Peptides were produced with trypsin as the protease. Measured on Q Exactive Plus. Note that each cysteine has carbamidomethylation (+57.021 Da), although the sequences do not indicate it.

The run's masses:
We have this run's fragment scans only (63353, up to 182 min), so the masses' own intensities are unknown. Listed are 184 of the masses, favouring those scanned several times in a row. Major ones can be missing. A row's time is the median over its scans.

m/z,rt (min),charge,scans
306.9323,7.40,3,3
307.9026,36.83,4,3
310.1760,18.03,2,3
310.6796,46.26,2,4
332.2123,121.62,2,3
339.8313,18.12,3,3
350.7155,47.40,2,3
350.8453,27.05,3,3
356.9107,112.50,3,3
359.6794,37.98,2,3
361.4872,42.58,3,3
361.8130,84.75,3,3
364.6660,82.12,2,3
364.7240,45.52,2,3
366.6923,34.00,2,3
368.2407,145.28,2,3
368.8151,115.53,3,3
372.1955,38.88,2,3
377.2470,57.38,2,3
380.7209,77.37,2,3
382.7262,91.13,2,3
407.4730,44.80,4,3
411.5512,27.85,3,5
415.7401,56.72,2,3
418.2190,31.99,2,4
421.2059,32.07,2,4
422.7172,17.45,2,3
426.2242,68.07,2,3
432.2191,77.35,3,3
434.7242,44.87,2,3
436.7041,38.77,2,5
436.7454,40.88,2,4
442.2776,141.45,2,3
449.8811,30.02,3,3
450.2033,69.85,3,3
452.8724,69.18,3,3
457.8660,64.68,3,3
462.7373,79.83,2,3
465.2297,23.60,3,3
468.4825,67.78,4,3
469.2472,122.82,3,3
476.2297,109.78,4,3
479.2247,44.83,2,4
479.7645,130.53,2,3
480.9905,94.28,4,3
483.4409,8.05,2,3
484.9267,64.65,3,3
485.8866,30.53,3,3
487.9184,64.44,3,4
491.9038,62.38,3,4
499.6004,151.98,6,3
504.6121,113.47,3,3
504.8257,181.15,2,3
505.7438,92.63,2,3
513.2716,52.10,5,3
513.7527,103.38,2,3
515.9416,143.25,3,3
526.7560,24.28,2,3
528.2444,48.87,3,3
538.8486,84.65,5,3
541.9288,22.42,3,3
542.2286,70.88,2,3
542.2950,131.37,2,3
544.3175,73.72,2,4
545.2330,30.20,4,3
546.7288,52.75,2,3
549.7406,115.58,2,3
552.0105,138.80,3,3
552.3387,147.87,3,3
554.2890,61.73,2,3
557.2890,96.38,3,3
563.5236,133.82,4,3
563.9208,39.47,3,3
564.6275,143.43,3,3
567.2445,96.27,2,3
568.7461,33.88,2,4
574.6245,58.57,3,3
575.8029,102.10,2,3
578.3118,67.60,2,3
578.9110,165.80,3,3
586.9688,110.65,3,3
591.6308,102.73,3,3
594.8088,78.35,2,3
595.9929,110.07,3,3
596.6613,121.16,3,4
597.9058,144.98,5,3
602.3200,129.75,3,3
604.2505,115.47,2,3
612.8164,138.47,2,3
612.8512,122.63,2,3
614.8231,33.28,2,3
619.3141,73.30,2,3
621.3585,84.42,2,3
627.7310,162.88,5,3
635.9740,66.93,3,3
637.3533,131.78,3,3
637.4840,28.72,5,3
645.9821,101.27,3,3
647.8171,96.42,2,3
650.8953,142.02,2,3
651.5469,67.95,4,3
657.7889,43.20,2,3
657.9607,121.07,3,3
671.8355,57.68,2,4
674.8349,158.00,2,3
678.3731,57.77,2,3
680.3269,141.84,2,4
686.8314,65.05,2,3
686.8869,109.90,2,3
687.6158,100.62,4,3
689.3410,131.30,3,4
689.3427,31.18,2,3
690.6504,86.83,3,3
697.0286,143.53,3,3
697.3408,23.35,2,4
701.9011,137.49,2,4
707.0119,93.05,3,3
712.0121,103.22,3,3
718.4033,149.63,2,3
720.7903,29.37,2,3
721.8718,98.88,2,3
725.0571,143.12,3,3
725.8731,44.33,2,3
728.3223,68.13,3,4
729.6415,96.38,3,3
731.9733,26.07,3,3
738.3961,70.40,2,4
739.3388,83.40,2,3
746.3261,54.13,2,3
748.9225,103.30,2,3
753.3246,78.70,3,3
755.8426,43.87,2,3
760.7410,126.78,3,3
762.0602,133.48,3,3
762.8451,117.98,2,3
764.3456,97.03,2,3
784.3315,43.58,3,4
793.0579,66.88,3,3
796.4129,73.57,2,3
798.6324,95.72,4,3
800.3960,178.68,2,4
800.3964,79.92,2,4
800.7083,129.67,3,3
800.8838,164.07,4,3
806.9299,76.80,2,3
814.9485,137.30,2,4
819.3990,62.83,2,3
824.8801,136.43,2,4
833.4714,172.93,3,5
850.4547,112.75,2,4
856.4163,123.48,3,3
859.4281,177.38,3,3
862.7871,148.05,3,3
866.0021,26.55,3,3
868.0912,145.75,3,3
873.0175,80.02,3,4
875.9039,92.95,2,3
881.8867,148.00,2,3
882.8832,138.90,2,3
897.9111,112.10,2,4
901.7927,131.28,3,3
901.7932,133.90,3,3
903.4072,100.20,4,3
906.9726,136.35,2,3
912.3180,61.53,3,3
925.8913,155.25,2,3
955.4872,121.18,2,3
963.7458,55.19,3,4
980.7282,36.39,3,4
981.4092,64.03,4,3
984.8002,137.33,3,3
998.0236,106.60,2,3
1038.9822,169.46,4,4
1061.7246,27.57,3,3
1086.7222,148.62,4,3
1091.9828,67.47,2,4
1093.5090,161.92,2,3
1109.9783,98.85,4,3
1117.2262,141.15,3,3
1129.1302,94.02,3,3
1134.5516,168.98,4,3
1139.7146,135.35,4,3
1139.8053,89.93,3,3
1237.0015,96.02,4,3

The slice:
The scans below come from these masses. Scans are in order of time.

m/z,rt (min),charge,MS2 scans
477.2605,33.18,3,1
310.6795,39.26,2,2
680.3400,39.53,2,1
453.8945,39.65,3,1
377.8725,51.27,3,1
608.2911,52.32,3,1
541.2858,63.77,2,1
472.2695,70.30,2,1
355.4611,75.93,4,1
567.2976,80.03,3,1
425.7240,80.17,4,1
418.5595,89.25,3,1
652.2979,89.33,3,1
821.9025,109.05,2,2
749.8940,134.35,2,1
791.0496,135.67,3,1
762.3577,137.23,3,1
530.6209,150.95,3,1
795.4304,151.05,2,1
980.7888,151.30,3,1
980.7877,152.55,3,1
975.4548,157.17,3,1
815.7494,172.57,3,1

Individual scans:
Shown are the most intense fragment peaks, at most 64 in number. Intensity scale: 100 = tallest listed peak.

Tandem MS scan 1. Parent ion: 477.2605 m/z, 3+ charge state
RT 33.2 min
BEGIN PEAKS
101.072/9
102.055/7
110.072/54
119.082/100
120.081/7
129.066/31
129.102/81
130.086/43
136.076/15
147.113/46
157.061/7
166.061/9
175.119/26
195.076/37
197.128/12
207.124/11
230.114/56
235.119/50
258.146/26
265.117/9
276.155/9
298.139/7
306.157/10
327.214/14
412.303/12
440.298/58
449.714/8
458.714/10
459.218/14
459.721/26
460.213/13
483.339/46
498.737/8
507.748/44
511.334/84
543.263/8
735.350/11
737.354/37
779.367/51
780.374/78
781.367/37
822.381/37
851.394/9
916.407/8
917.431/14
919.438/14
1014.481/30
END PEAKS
Peptide: RLGLAPSSKDEEK - 99%
Explained peaks:
immonium E	102.055
y1-H2O	129.102
y1-NH3	130.086
y1	147.113
y2-H2O	258.146
y2	276.155
b3	327.214
a4	412.303
b4	440.298
a5	483.339
b5	511.334
y6	735.350
y7	822.381
y8	919.438

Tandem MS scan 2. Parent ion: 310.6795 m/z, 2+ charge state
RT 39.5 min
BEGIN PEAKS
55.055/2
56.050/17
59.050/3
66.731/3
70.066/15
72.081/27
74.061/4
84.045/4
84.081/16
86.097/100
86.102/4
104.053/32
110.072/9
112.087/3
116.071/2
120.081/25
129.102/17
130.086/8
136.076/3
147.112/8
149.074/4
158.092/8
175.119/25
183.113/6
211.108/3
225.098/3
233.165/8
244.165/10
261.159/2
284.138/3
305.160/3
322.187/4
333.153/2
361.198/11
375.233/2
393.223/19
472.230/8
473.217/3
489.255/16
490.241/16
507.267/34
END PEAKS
Peptide: unidentified

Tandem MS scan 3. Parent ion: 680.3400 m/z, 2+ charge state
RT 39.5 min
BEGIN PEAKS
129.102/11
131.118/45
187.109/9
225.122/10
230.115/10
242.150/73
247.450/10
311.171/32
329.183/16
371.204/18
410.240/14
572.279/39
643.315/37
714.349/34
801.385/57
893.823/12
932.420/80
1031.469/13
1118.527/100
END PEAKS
Peptide: LQSVMSAAGSGHSK - 99%
Explained peaks:
y1-H2O	129.102
int(SV)	187.109
b2-NH3	225.122
int(SAA)	230.115
b2	242.150
b3-H2O	311.171
b3	329.183
y3	371.204
b4-H2O	410.240
y6	572.279
y7	643.315
y8	714.349
y9	801.385
y10	932.420
y12	1118.527

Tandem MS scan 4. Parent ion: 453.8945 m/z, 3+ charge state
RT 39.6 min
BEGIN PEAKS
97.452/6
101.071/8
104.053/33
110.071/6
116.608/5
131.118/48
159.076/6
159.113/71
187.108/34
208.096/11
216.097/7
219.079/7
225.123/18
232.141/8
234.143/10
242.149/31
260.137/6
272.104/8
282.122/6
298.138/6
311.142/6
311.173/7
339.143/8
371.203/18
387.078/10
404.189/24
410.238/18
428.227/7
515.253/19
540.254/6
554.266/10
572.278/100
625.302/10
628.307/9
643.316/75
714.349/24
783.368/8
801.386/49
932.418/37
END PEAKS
The same neutral mass as scan 3, in a different charge state and at about the same time. The peaks in common include that scan's b2, y3, y6, y7, y8, y9 and y10.
Peptide: LQSVMSAAGSGHSK - 99%
Explained peaks:
immonium Q	101.071
immonium M	104.053
immonium H	110.071
int(SA)	159.076
int(SV-CO)	159.113
int(SV)	187.108
int(QS)	216.097
int(MS)	219.079
b2-NH3	225.123
y2	234.143
b2	242.149
int(SGH)	282.122
b3-H2O	311.173
int(GSGH)	339.143
y3	371.203
b4-H2O	410.238
y4	428.227
y5	515.253
y6-H2O	554.266
y6	572.278
y7-H2O	625.302
b6-H2O	628.307
y7	643.316
y8	714.349
y9-H2O	783.368
y9	801.386
y10	932.418

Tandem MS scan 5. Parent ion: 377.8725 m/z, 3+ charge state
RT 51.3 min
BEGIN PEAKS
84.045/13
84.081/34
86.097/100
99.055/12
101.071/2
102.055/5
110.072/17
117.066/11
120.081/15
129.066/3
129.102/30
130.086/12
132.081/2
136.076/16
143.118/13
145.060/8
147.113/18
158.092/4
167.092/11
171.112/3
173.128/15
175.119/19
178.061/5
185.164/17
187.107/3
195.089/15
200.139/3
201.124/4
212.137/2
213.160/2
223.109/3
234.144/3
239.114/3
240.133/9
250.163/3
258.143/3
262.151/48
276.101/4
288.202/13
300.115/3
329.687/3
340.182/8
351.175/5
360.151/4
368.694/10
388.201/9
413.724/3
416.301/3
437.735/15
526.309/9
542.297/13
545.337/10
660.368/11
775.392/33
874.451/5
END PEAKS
Peptide: GSLVDDEKLR - 99%
Explained peaks:
immonium E-H2O	84.045
immonium K-NH3	84.081
immonium L/I	86.097
immonium E	102.055
a2	117.066
b2	145.060
y1-NH3	158.092
y1	175.119
y3-NH3 2+	200.139
b3-H2O	240.133
b3	258.143
y2	288.202
y6 2+	388.201
y3	416.301
y7 2+	437.735
y4	545.337
y5	660.368
y6	775.392
y7	874.451

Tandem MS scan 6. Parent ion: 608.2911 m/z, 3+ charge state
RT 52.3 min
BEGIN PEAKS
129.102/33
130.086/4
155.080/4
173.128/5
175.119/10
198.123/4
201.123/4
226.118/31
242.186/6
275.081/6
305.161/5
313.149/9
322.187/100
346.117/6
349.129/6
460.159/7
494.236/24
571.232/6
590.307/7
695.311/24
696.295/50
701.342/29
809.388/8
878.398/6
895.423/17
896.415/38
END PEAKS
Peptide: IKNCGQPQSLSN(+0.98)GDFR picked at isotope +1 - 90%
Explained peaks:
int(SL-CO)	173.128
y1	175.119
int(QP-CO)	198.123
int(SL)	201.123
int(QP)	226.118
b2	242.186
int(NC)	275.081
y2-NH3	305.161
int(PQS)	313.149
y2	322.187
int(CGQ)	346.117
int(NCGQ)	460.159
y4	494.236
y6	696.295
b6	701.342
y7	809.388
y8-H2O	878.398
y8	896.415

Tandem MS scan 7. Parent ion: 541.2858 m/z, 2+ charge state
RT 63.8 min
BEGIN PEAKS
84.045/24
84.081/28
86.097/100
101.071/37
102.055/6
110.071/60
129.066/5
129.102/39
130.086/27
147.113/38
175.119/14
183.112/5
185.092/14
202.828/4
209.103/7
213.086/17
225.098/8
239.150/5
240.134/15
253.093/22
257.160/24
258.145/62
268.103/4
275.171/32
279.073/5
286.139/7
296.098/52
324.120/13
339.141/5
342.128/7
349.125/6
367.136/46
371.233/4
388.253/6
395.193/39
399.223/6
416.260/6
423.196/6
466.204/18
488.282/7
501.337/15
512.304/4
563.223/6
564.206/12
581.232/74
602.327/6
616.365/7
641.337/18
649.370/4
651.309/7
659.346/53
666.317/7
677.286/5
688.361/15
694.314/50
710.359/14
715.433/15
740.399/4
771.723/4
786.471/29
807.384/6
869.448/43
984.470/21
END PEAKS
Peptide: EQADHLLQK - 90%
Explained peaks:
immonium E-H2O	84.045
immonium K-NH3	84.081
immonium L/I	86.097
immonium Q	101.071
a1	102.055
immonium H	110.071
y1-H2O	129.102
y1-NH3	130.086
y1	147.113
int(DH-CO)	225.098
int(DH)	253.093
y2-H2O	257.160
y2-NH3	258.145
y2	275.171
y3	388.253
b7-H2O 2+	395.193
y4	501.337
b5-H2O	563.223
b5-NH3	564.206
b5	581.232
a6	666.317
b6-NH3	677.286
b6	694.314

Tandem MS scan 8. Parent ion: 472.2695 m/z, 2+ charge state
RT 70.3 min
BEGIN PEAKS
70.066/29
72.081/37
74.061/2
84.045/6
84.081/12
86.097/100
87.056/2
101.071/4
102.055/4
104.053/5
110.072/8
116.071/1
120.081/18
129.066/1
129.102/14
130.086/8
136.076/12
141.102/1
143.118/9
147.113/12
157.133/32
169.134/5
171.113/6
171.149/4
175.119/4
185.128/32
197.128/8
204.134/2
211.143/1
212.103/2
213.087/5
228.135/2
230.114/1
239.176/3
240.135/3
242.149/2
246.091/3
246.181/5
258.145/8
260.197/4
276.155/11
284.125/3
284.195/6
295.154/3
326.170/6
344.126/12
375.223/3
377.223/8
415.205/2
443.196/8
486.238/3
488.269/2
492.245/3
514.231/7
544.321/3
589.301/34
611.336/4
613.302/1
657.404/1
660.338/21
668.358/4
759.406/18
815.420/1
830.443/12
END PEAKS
Peptide: LAVAPDMVK - 99%
Explained peaks:
immonium P	70.066
immonium V	72.081
immonium K-NH3	84.081
immonium L/I	86.097
immonium M	104.053
y1-H2O	129.102
y1-NH3	130.086
int(AV-CO)	143.118
y1	147.113
a2	157.133
int(AV)	171.113
b2	185.128
int(PD)	213.087
int(AVA)	242.149
y2	246.181
int(APD)	284.125
b3	284.195
y5 2+	295.154
int(PDM)	344.126
y3	377.223
int(PDMV)	443.196
y4	492.245
y5	589.301
y6	660.338
y7	759.406
y8	830.443

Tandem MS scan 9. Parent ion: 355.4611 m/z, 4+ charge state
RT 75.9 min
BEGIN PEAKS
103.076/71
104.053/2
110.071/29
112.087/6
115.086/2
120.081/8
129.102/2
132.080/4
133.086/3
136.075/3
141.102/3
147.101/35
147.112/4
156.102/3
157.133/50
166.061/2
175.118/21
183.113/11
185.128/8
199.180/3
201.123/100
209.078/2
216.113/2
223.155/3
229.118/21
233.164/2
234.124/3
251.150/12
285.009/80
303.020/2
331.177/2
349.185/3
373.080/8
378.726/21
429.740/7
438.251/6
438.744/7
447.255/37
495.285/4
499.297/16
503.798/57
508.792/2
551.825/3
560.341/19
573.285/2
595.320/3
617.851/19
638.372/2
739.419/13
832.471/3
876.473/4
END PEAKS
Peptide: ALDILHTRPINR - 99%
Explained peaks:
immonium H	110.071
immonium R-NH3	112.087
a2	157.133
y1	175.118
b2	185.128
int(LD-CO)	201.123
int(LH-CO)	223.155
int(LD)	229.118
int(LH)	251.150
y6 2+	378.726
y7-H2O 2+	438.251
y7-NH3 2+	438.744
y7 2+	447.255
y8-NH3 2+	495.285
y4	499.297
y8 2+	503.798
y9-NH3 2+	551.825
y9 2+	560.341
y10 2+	617.851
y5-NH3	638.372
y6-NH3	739.419
y7-NH3	876.473

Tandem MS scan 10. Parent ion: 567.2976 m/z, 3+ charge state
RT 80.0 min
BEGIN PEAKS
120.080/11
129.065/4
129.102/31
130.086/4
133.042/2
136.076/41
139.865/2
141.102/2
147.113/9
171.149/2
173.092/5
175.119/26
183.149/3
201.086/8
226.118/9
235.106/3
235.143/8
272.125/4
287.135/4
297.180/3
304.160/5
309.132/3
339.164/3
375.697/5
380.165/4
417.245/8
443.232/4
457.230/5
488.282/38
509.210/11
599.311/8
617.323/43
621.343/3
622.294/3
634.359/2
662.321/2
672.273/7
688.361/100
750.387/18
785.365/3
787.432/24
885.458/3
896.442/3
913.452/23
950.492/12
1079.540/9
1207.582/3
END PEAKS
Peptide: KIGGHGAEYVAEALER - 99%
Explained peaks:
int(GA)	129.065
immonium Y	136.076
b3-H2O 2+	141.102
int(AE-CO)	173.092
y1	175.119
int(AE)	201.086
int(AEA)	272.125
y2-NH3	287.135
y2	304.160
int(GGHG)	309.132
b8 2+	375.697
y3	417.245
b9 2+	457.230
y4	488.282
y5-H2O	599.311
y5	617.323
b7	621.343
y6	688.361
b8	750.387
y7	787.432
a9	885.458
b9	913.452
y8	950.492
y9	1079.540
y11	1207.582

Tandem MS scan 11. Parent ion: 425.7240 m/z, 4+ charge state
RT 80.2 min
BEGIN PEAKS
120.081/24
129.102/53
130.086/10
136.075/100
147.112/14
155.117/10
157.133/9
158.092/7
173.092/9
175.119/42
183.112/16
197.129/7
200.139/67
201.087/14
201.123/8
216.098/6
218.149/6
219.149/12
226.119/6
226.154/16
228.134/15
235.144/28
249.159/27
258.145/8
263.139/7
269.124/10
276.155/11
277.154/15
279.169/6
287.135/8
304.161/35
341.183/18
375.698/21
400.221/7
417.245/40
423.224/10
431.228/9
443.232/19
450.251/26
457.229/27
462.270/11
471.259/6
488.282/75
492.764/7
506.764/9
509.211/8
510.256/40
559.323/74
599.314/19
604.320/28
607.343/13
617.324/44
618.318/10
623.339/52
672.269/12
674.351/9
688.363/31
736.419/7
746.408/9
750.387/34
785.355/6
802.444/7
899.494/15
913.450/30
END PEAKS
The same neutral mass as scan 10, at another charge and at about the same time. The peaks in common include that scan's b9, b9 2+, y1, y2, y3, y4, y5 and y6.
Peptide: KIGGHGAEYVAEALER - 99%
Explained peaks:
immonium Y	136.075
y1-NH3	158.092
int(AE-CO)	173.092
y1	175.119
int(AE)	201.087
int(IGG)	228.134
int(YV-CO)	235.144
int(YV)	263.139
y2-NH3	287.135
y2	304.161
b8 2+	375.698
y3-NH3	400.221
y3	417.245
b9 2+	457.229
y4-NH3	471.259
y4	488.282
b10 2+	506.764
y5-H2O	599.314
b7-NH3	604.320
y5	617.324
y6	688.363
b8	750.387
b9	913.450

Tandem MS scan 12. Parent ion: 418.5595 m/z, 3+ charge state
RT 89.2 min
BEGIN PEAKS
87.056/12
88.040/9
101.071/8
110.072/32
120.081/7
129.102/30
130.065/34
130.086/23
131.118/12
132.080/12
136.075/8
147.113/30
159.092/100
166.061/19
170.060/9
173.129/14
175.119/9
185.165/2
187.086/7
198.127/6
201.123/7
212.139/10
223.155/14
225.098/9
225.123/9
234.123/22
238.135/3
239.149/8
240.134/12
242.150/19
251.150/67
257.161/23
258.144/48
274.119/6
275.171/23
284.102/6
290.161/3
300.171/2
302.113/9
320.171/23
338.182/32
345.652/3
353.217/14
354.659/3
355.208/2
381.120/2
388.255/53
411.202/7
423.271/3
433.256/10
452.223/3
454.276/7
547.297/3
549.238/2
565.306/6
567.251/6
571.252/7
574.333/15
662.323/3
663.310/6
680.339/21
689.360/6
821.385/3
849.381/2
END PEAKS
Peptide: LHSINDWLQK - 99%
Explained peaks:
immonium N	87.056
immonium D	88.040
immonium Q	101.071
immonium H	110.072
y1-H2O	129.102
y1-NH3	130.086
y1	147.113
immonium W	159.092
int(SI-CO)	173.129
int(SI)	201.123
a2	223.155
int(HS)	225.098
int(LQ)	242.150
b2	251.150
y2-H2O	257.161
y2-NH3	258.144
int(DW-CO)	274.119
y2	275.171
int(WL)	300.171
int(DW)	302.113
b3-H2O	320.171
b3	338.182
y3	388.255
b4-H2O	433.256
int(HSIN)	452.223
b5-H2O	547.297
b5	565.306
y4	574.333
b6-H2O	662.323
b6-NH3	663.310
b6	680.339
y5	689.360
b7-NH3	849.381

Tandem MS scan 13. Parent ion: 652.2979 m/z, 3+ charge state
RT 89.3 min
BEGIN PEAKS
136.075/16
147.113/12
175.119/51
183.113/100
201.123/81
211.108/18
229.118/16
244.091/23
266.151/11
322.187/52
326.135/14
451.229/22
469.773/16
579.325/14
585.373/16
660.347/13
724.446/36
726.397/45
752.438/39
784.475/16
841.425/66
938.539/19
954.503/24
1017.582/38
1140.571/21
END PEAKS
Peptide: EVDQNNDGEIDFKEFR - 99%
Explained peaks:
y1	175.119
a2	201.123
b2-H2O	211.108
b2	229.118
int(DQ)	244.091
y2	322.187
b3-H2O	326.135
y3	451.229
y4	579.325
y5	726.397
y6	841.425
y7	954.503
y9	1140.571

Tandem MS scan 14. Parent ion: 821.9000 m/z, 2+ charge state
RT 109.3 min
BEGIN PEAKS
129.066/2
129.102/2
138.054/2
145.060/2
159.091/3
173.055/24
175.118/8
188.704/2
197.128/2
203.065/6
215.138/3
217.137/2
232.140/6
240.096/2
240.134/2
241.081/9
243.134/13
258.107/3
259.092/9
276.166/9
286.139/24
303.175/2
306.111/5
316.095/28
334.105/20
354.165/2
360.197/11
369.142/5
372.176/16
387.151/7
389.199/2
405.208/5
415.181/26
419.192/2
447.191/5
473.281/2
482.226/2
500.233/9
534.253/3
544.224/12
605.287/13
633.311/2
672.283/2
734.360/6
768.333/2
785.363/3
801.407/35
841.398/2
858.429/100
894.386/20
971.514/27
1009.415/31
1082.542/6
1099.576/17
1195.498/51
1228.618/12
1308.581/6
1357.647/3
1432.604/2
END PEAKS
Peptide: (+43.01)-ELEEQLGPVAEETR - 90%
Explained peaks:
a1	145.060
b1	173.055
y1	175.118
int(PV)	197.128
int(LE-CO)	215.138
int(EQ-H2O)	240.096
int(EE-H2O)	241.081
int(LE)	243.134
int(EQ)	258.107
int(EE)	259.092
y2	276.166
b2	286.139
int(LEE-H2O)	354.165
int(EEQ-H2O)	369.142
int(LEE)	372.176
int(EEQ)	387.151
y3	405.208
b3	415.181
int(LEEQ)	500.233
y4	534.253
b4	544.224
y5	605.287
b5	672.283
b6-NH3	768.333
b6	785.363
y7	801.407
y8-NH3	841.398
y8	858.429
y9	971.514
y10-NH3	1082.542
y10	1099.576
y11	1228.618
y12	1357.647

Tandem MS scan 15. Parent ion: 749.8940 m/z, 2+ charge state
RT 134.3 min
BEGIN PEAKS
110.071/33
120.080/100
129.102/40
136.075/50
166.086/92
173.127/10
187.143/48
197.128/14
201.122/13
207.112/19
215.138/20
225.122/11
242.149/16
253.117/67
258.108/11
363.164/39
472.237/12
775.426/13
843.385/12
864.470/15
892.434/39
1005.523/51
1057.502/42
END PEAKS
Peptide: LTEQYKELLQSF - 99%
Explained peaks:
immonium F	120.080
immonium Y	136.075
y1	166.086
a2	187.143
b2-H2O	197.128
b2	215.138
int(LQ)	242.149
y2	253.117
int(EQ)	258.108
y3-H2O	363.164
b4	472.237
y7	864.470
b7	892.434
b8	1005.523

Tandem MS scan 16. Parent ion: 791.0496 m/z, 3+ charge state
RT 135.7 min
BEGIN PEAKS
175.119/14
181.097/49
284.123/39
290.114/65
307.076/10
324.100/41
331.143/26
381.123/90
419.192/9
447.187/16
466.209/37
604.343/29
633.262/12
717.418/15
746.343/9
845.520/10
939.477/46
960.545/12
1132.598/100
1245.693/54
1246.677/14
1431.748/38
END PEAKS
Peptide: YCGLPGEYWLGN(+0.98)DKISQLTR - 98%
Explained peaks:
y1	175.119
int(PGE)	284.123
b2	324.100
int(CGL)	331.143
b3	381.123
int(PGEY)	447.187
y5	604.343
y6	717.418
y7	845.520
y16 2+	939.477
y8	960.545
y10	1132.598
y11	1245.693
y12	1431.748

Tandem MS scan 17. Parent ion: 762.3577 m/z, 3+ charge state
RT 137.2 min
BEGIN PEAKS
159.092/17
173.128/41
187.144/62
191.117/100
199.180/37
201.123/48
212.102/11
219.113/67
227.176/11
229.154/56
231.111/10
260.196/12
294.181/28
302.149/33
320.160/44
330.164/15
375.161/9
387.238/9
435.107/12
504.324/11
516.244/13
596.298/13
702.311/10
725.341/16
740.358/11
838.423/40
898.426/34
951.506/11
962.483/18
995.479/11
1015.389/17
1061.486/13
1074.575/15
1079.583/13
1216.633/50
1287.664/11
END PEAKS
Peptide: AFTLCCNMAHQILENSTFK - 99%
Explained peaks:
a2	191.117
int(IL-CO)	199.180
b2	219.113
int(IL)	227.176
y2	294.181
b3-H2O	302.149
b3	320.160
int(CCN)	435.107
y5	596.298
y6	725.341
y7	838.423
y8	951.506
y9	1079.583
y10	1216.633
y11	1287.664

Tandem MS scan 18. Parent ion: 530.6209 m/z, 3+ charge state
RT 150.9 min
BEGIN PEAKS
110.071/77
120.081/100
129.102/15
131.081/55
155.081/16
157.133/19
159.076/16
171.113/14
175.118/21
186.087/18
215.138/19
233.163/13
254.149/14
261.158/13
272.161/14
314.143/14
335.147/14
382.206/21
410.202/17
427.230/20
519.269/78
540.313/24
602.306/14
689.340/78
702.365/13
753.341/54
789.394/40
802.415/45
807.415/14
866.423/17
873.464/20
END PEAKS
Peptide: LGANAILAISM(+15.99)AICR - 99%
Explained peaks:
b2	171.113
y1	175.118
int(AIS-H2O)	254.149
int(AIS)	272.161
int(GANA)	314.143
y2	335.147
b5-NH3	410.202
b5	427.230
y4	519.269
b6	540.313
y5-CH4SO	602.306
y6-CH4SO	689.340
y6	753.341
y7	866.423
y8-CH4SO	873.464

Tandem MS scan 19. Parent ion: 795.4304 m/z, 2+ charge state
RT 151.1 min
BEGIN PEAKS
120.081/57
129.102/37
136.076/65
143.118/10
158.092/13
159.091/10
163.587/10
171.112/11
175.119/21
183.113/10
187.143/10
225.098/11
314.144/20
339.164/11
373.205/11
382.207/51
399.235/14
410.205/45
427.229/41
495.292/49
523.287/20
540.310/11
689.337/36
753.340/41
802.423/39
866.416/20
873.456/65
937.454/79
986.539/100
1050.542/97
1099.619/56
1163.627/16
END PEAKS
Same neutral mass as scan 18, at another charge and at about the same time. The peaks in common include that scan's b2, b5, b6, y1, y6 and y7.
Peptide: LGANAILAISM(+15.99)AICR - 99%
Explained peaks:
a2	143.118
y1-NH3	158.092
b2	171.112
y1	175.119
int(GANA)	314.144
b4-NH3	339.164
a5	399.235
b5-NH3	410.205
b5	427.229
b6-NH3	523.287
b6	540.310
y6-CH4SO	689.337
y6	753.340
y7-CH4SO	802.423
y7	866.416
y8-CH4SO	873.456
y8	937.454
y9-CH4SO	986.539
y9	1050.542
y10-CH4SO	1099.619
y10	1163.627

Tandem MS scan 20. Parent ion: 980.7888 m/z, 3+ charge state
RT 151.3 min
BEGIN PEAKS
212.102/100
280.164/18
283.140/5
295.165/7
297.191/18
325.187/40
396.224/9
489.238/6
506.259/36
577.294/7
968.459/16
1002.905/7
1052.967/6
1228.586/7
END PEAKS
Peptide: NTQNLLHM(+15.99)PYGCGEQNMVLFAPNIY - 80%; alternatively NTQNLLH(+15.99)MPYGCGEQNMVLFAPNIY - 10%
Explained peaks under the best match:
int(APN)	283.140
y2	295.165
int(PNI)	325.187
int(APNI)	396.224
y4-NH3	489.238
y4	506.259
y5	577.294
b8	968.459
b17 2+	1002.905
b10	1228.586

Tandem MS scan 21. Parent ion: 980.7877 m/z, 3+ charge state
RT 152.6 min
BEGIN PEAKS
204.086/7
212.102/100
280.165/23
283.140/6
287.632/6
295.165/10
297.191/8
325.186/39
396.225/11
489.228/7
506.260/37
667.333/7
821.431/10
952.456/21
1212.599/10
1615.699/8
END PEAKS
Peptide: NTQNLLHMPYGCGEQNM(+15.99)VLFAPNIY - 90%
Explained peaks:
int(APN)	283.140
y2	295.165
int(PNI)	325.186
int(APNI)	396.225
y4-NH3	489.228
y4	506.260
b6-NH3	667.333
b7	821.431
b8	952.456
b10	1212.599
b14	1615.699

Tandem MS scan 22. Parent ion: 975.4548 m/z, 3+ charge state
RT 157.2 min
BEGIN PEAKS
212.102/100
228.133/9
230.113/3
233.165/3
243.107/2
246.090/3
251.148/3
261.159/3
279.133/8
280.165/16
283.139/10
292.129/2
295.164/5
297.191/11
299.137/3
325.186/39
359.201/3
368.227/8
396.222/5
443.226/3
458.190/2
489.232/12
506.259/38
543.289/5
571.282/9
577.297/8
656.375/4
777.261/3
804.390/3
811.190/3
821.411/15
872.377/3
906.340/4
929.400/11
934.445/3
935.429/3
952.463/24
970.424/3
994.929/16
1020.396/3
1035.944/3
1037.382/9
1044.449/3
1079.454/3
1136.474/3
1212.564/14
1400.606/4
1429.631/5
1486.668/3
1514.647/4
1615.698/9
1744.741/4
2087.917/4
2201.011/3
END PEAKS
Against scan 21, the neutral mass is about 16.00 Da lighter. The peaks in common include that scan's b8, b14, y2 and y4.
Peptide: NTQNLLHMPYGCGEQNMVLFAPNIY - 99%
Explained peaks:
int(PN)	212.102
int(NL)	228.133
int(TQ)	230.113
int(LF-CO)	233.165
int(QN)	243.107
int(NM)	246.090
int(LH)	251.148
int(LF)	261.159
int(APN)	283.139
y2	295.164
int(PNI)	325.186
int(APNI)	396.222
b4	458.190
y4-NH3	489.232
y4	506.259
a5	543.289
b5	571.282
y5	577.297
b7-NH3	804.390
b7	821.411
b15 2+	872.377
b16 2+	929.400
b8-H2O	934.445
b8-NH3	935.429
b8	952.463
b17 2+	994.929
b18-NH3 2+	1035.944
b18 2+	1044.449
b10	1212.564
b12	1429.631
b13	1486.668
b14	1615.698
b18	2087.917
b19	2201.011

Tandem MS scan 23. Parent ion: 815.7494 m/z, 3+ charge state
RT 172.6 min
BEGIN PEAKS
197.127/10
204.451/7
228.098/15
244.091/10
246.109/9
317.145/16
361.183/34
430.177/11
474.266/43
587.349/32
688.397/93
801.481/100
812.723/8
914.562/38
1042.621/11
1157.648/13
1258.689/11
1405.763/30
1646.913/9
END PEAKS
Peptide: SSAAMSTYAGIFTDQLLTLLRGE - 99%
Explained peaks:
b3-H2O	228.098
int(DQ)	244.091
b3	246.109
b4	317.145
y3	361.183
b5-H2O	430.177
y4	474.266
y5	587.349
y6	688.397
y7	801.481
y8	914.562
y9	1042.621
y10	1157.648
y11	1258.689
y12	1405.763
y15	1646.913

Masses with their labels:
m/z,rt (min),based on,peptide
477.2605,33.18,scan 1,RLGLAPSSKDEEK
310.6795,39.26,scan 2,unlabelled
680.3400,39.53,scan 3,LQSVMSAAGSGHSK
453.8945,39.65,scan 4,LQSVMSAAGSGHSK
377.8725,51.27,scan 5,GSLVDDEKLR
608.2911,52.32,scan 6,IKNCGQPQSLSN(+0.98)GDFR picked at isotope +1
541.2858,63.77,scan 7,EQADHLLQK
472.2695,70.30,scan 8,LAVAPDMVK
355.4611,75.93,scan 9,ALDILHTRPINR
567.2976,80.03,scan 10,KIGGHGAEYVAEALER
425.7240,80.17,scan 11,KIGGHGAEYVAEALER
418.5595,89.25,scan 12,LHSINDWLQK
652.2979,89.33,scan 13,EVDQNNDGEIDFKEFR
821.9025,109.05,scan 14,(+43.01)-ELEEQLGPVAEETR
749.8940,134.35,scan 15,LTEQYKELLQSF
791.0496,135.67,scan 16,YCGLPGEYWLGN(+0.98)DKISQLTR
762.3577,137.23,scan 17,AFTLCCNMAHQILENSTFK
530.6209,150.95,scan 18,LGANAILAISM(+15.99)AICR
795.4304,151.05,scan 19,LGANAILAISM(+15.99)AICR
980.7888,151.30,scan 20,NTQNLLHM(+15.99)PYGCGEQNMVLFAPNIY (site uncertain)
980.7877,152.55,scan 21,NTQNLLHMPYGCGEQNM(+15.99)VLFAPNIY
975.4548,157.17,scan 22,NTQNLLHMPYGCGEQNMVLFAPNIY
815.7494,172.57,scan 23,SSAAMSTYAGIFTDQLLTLLRGE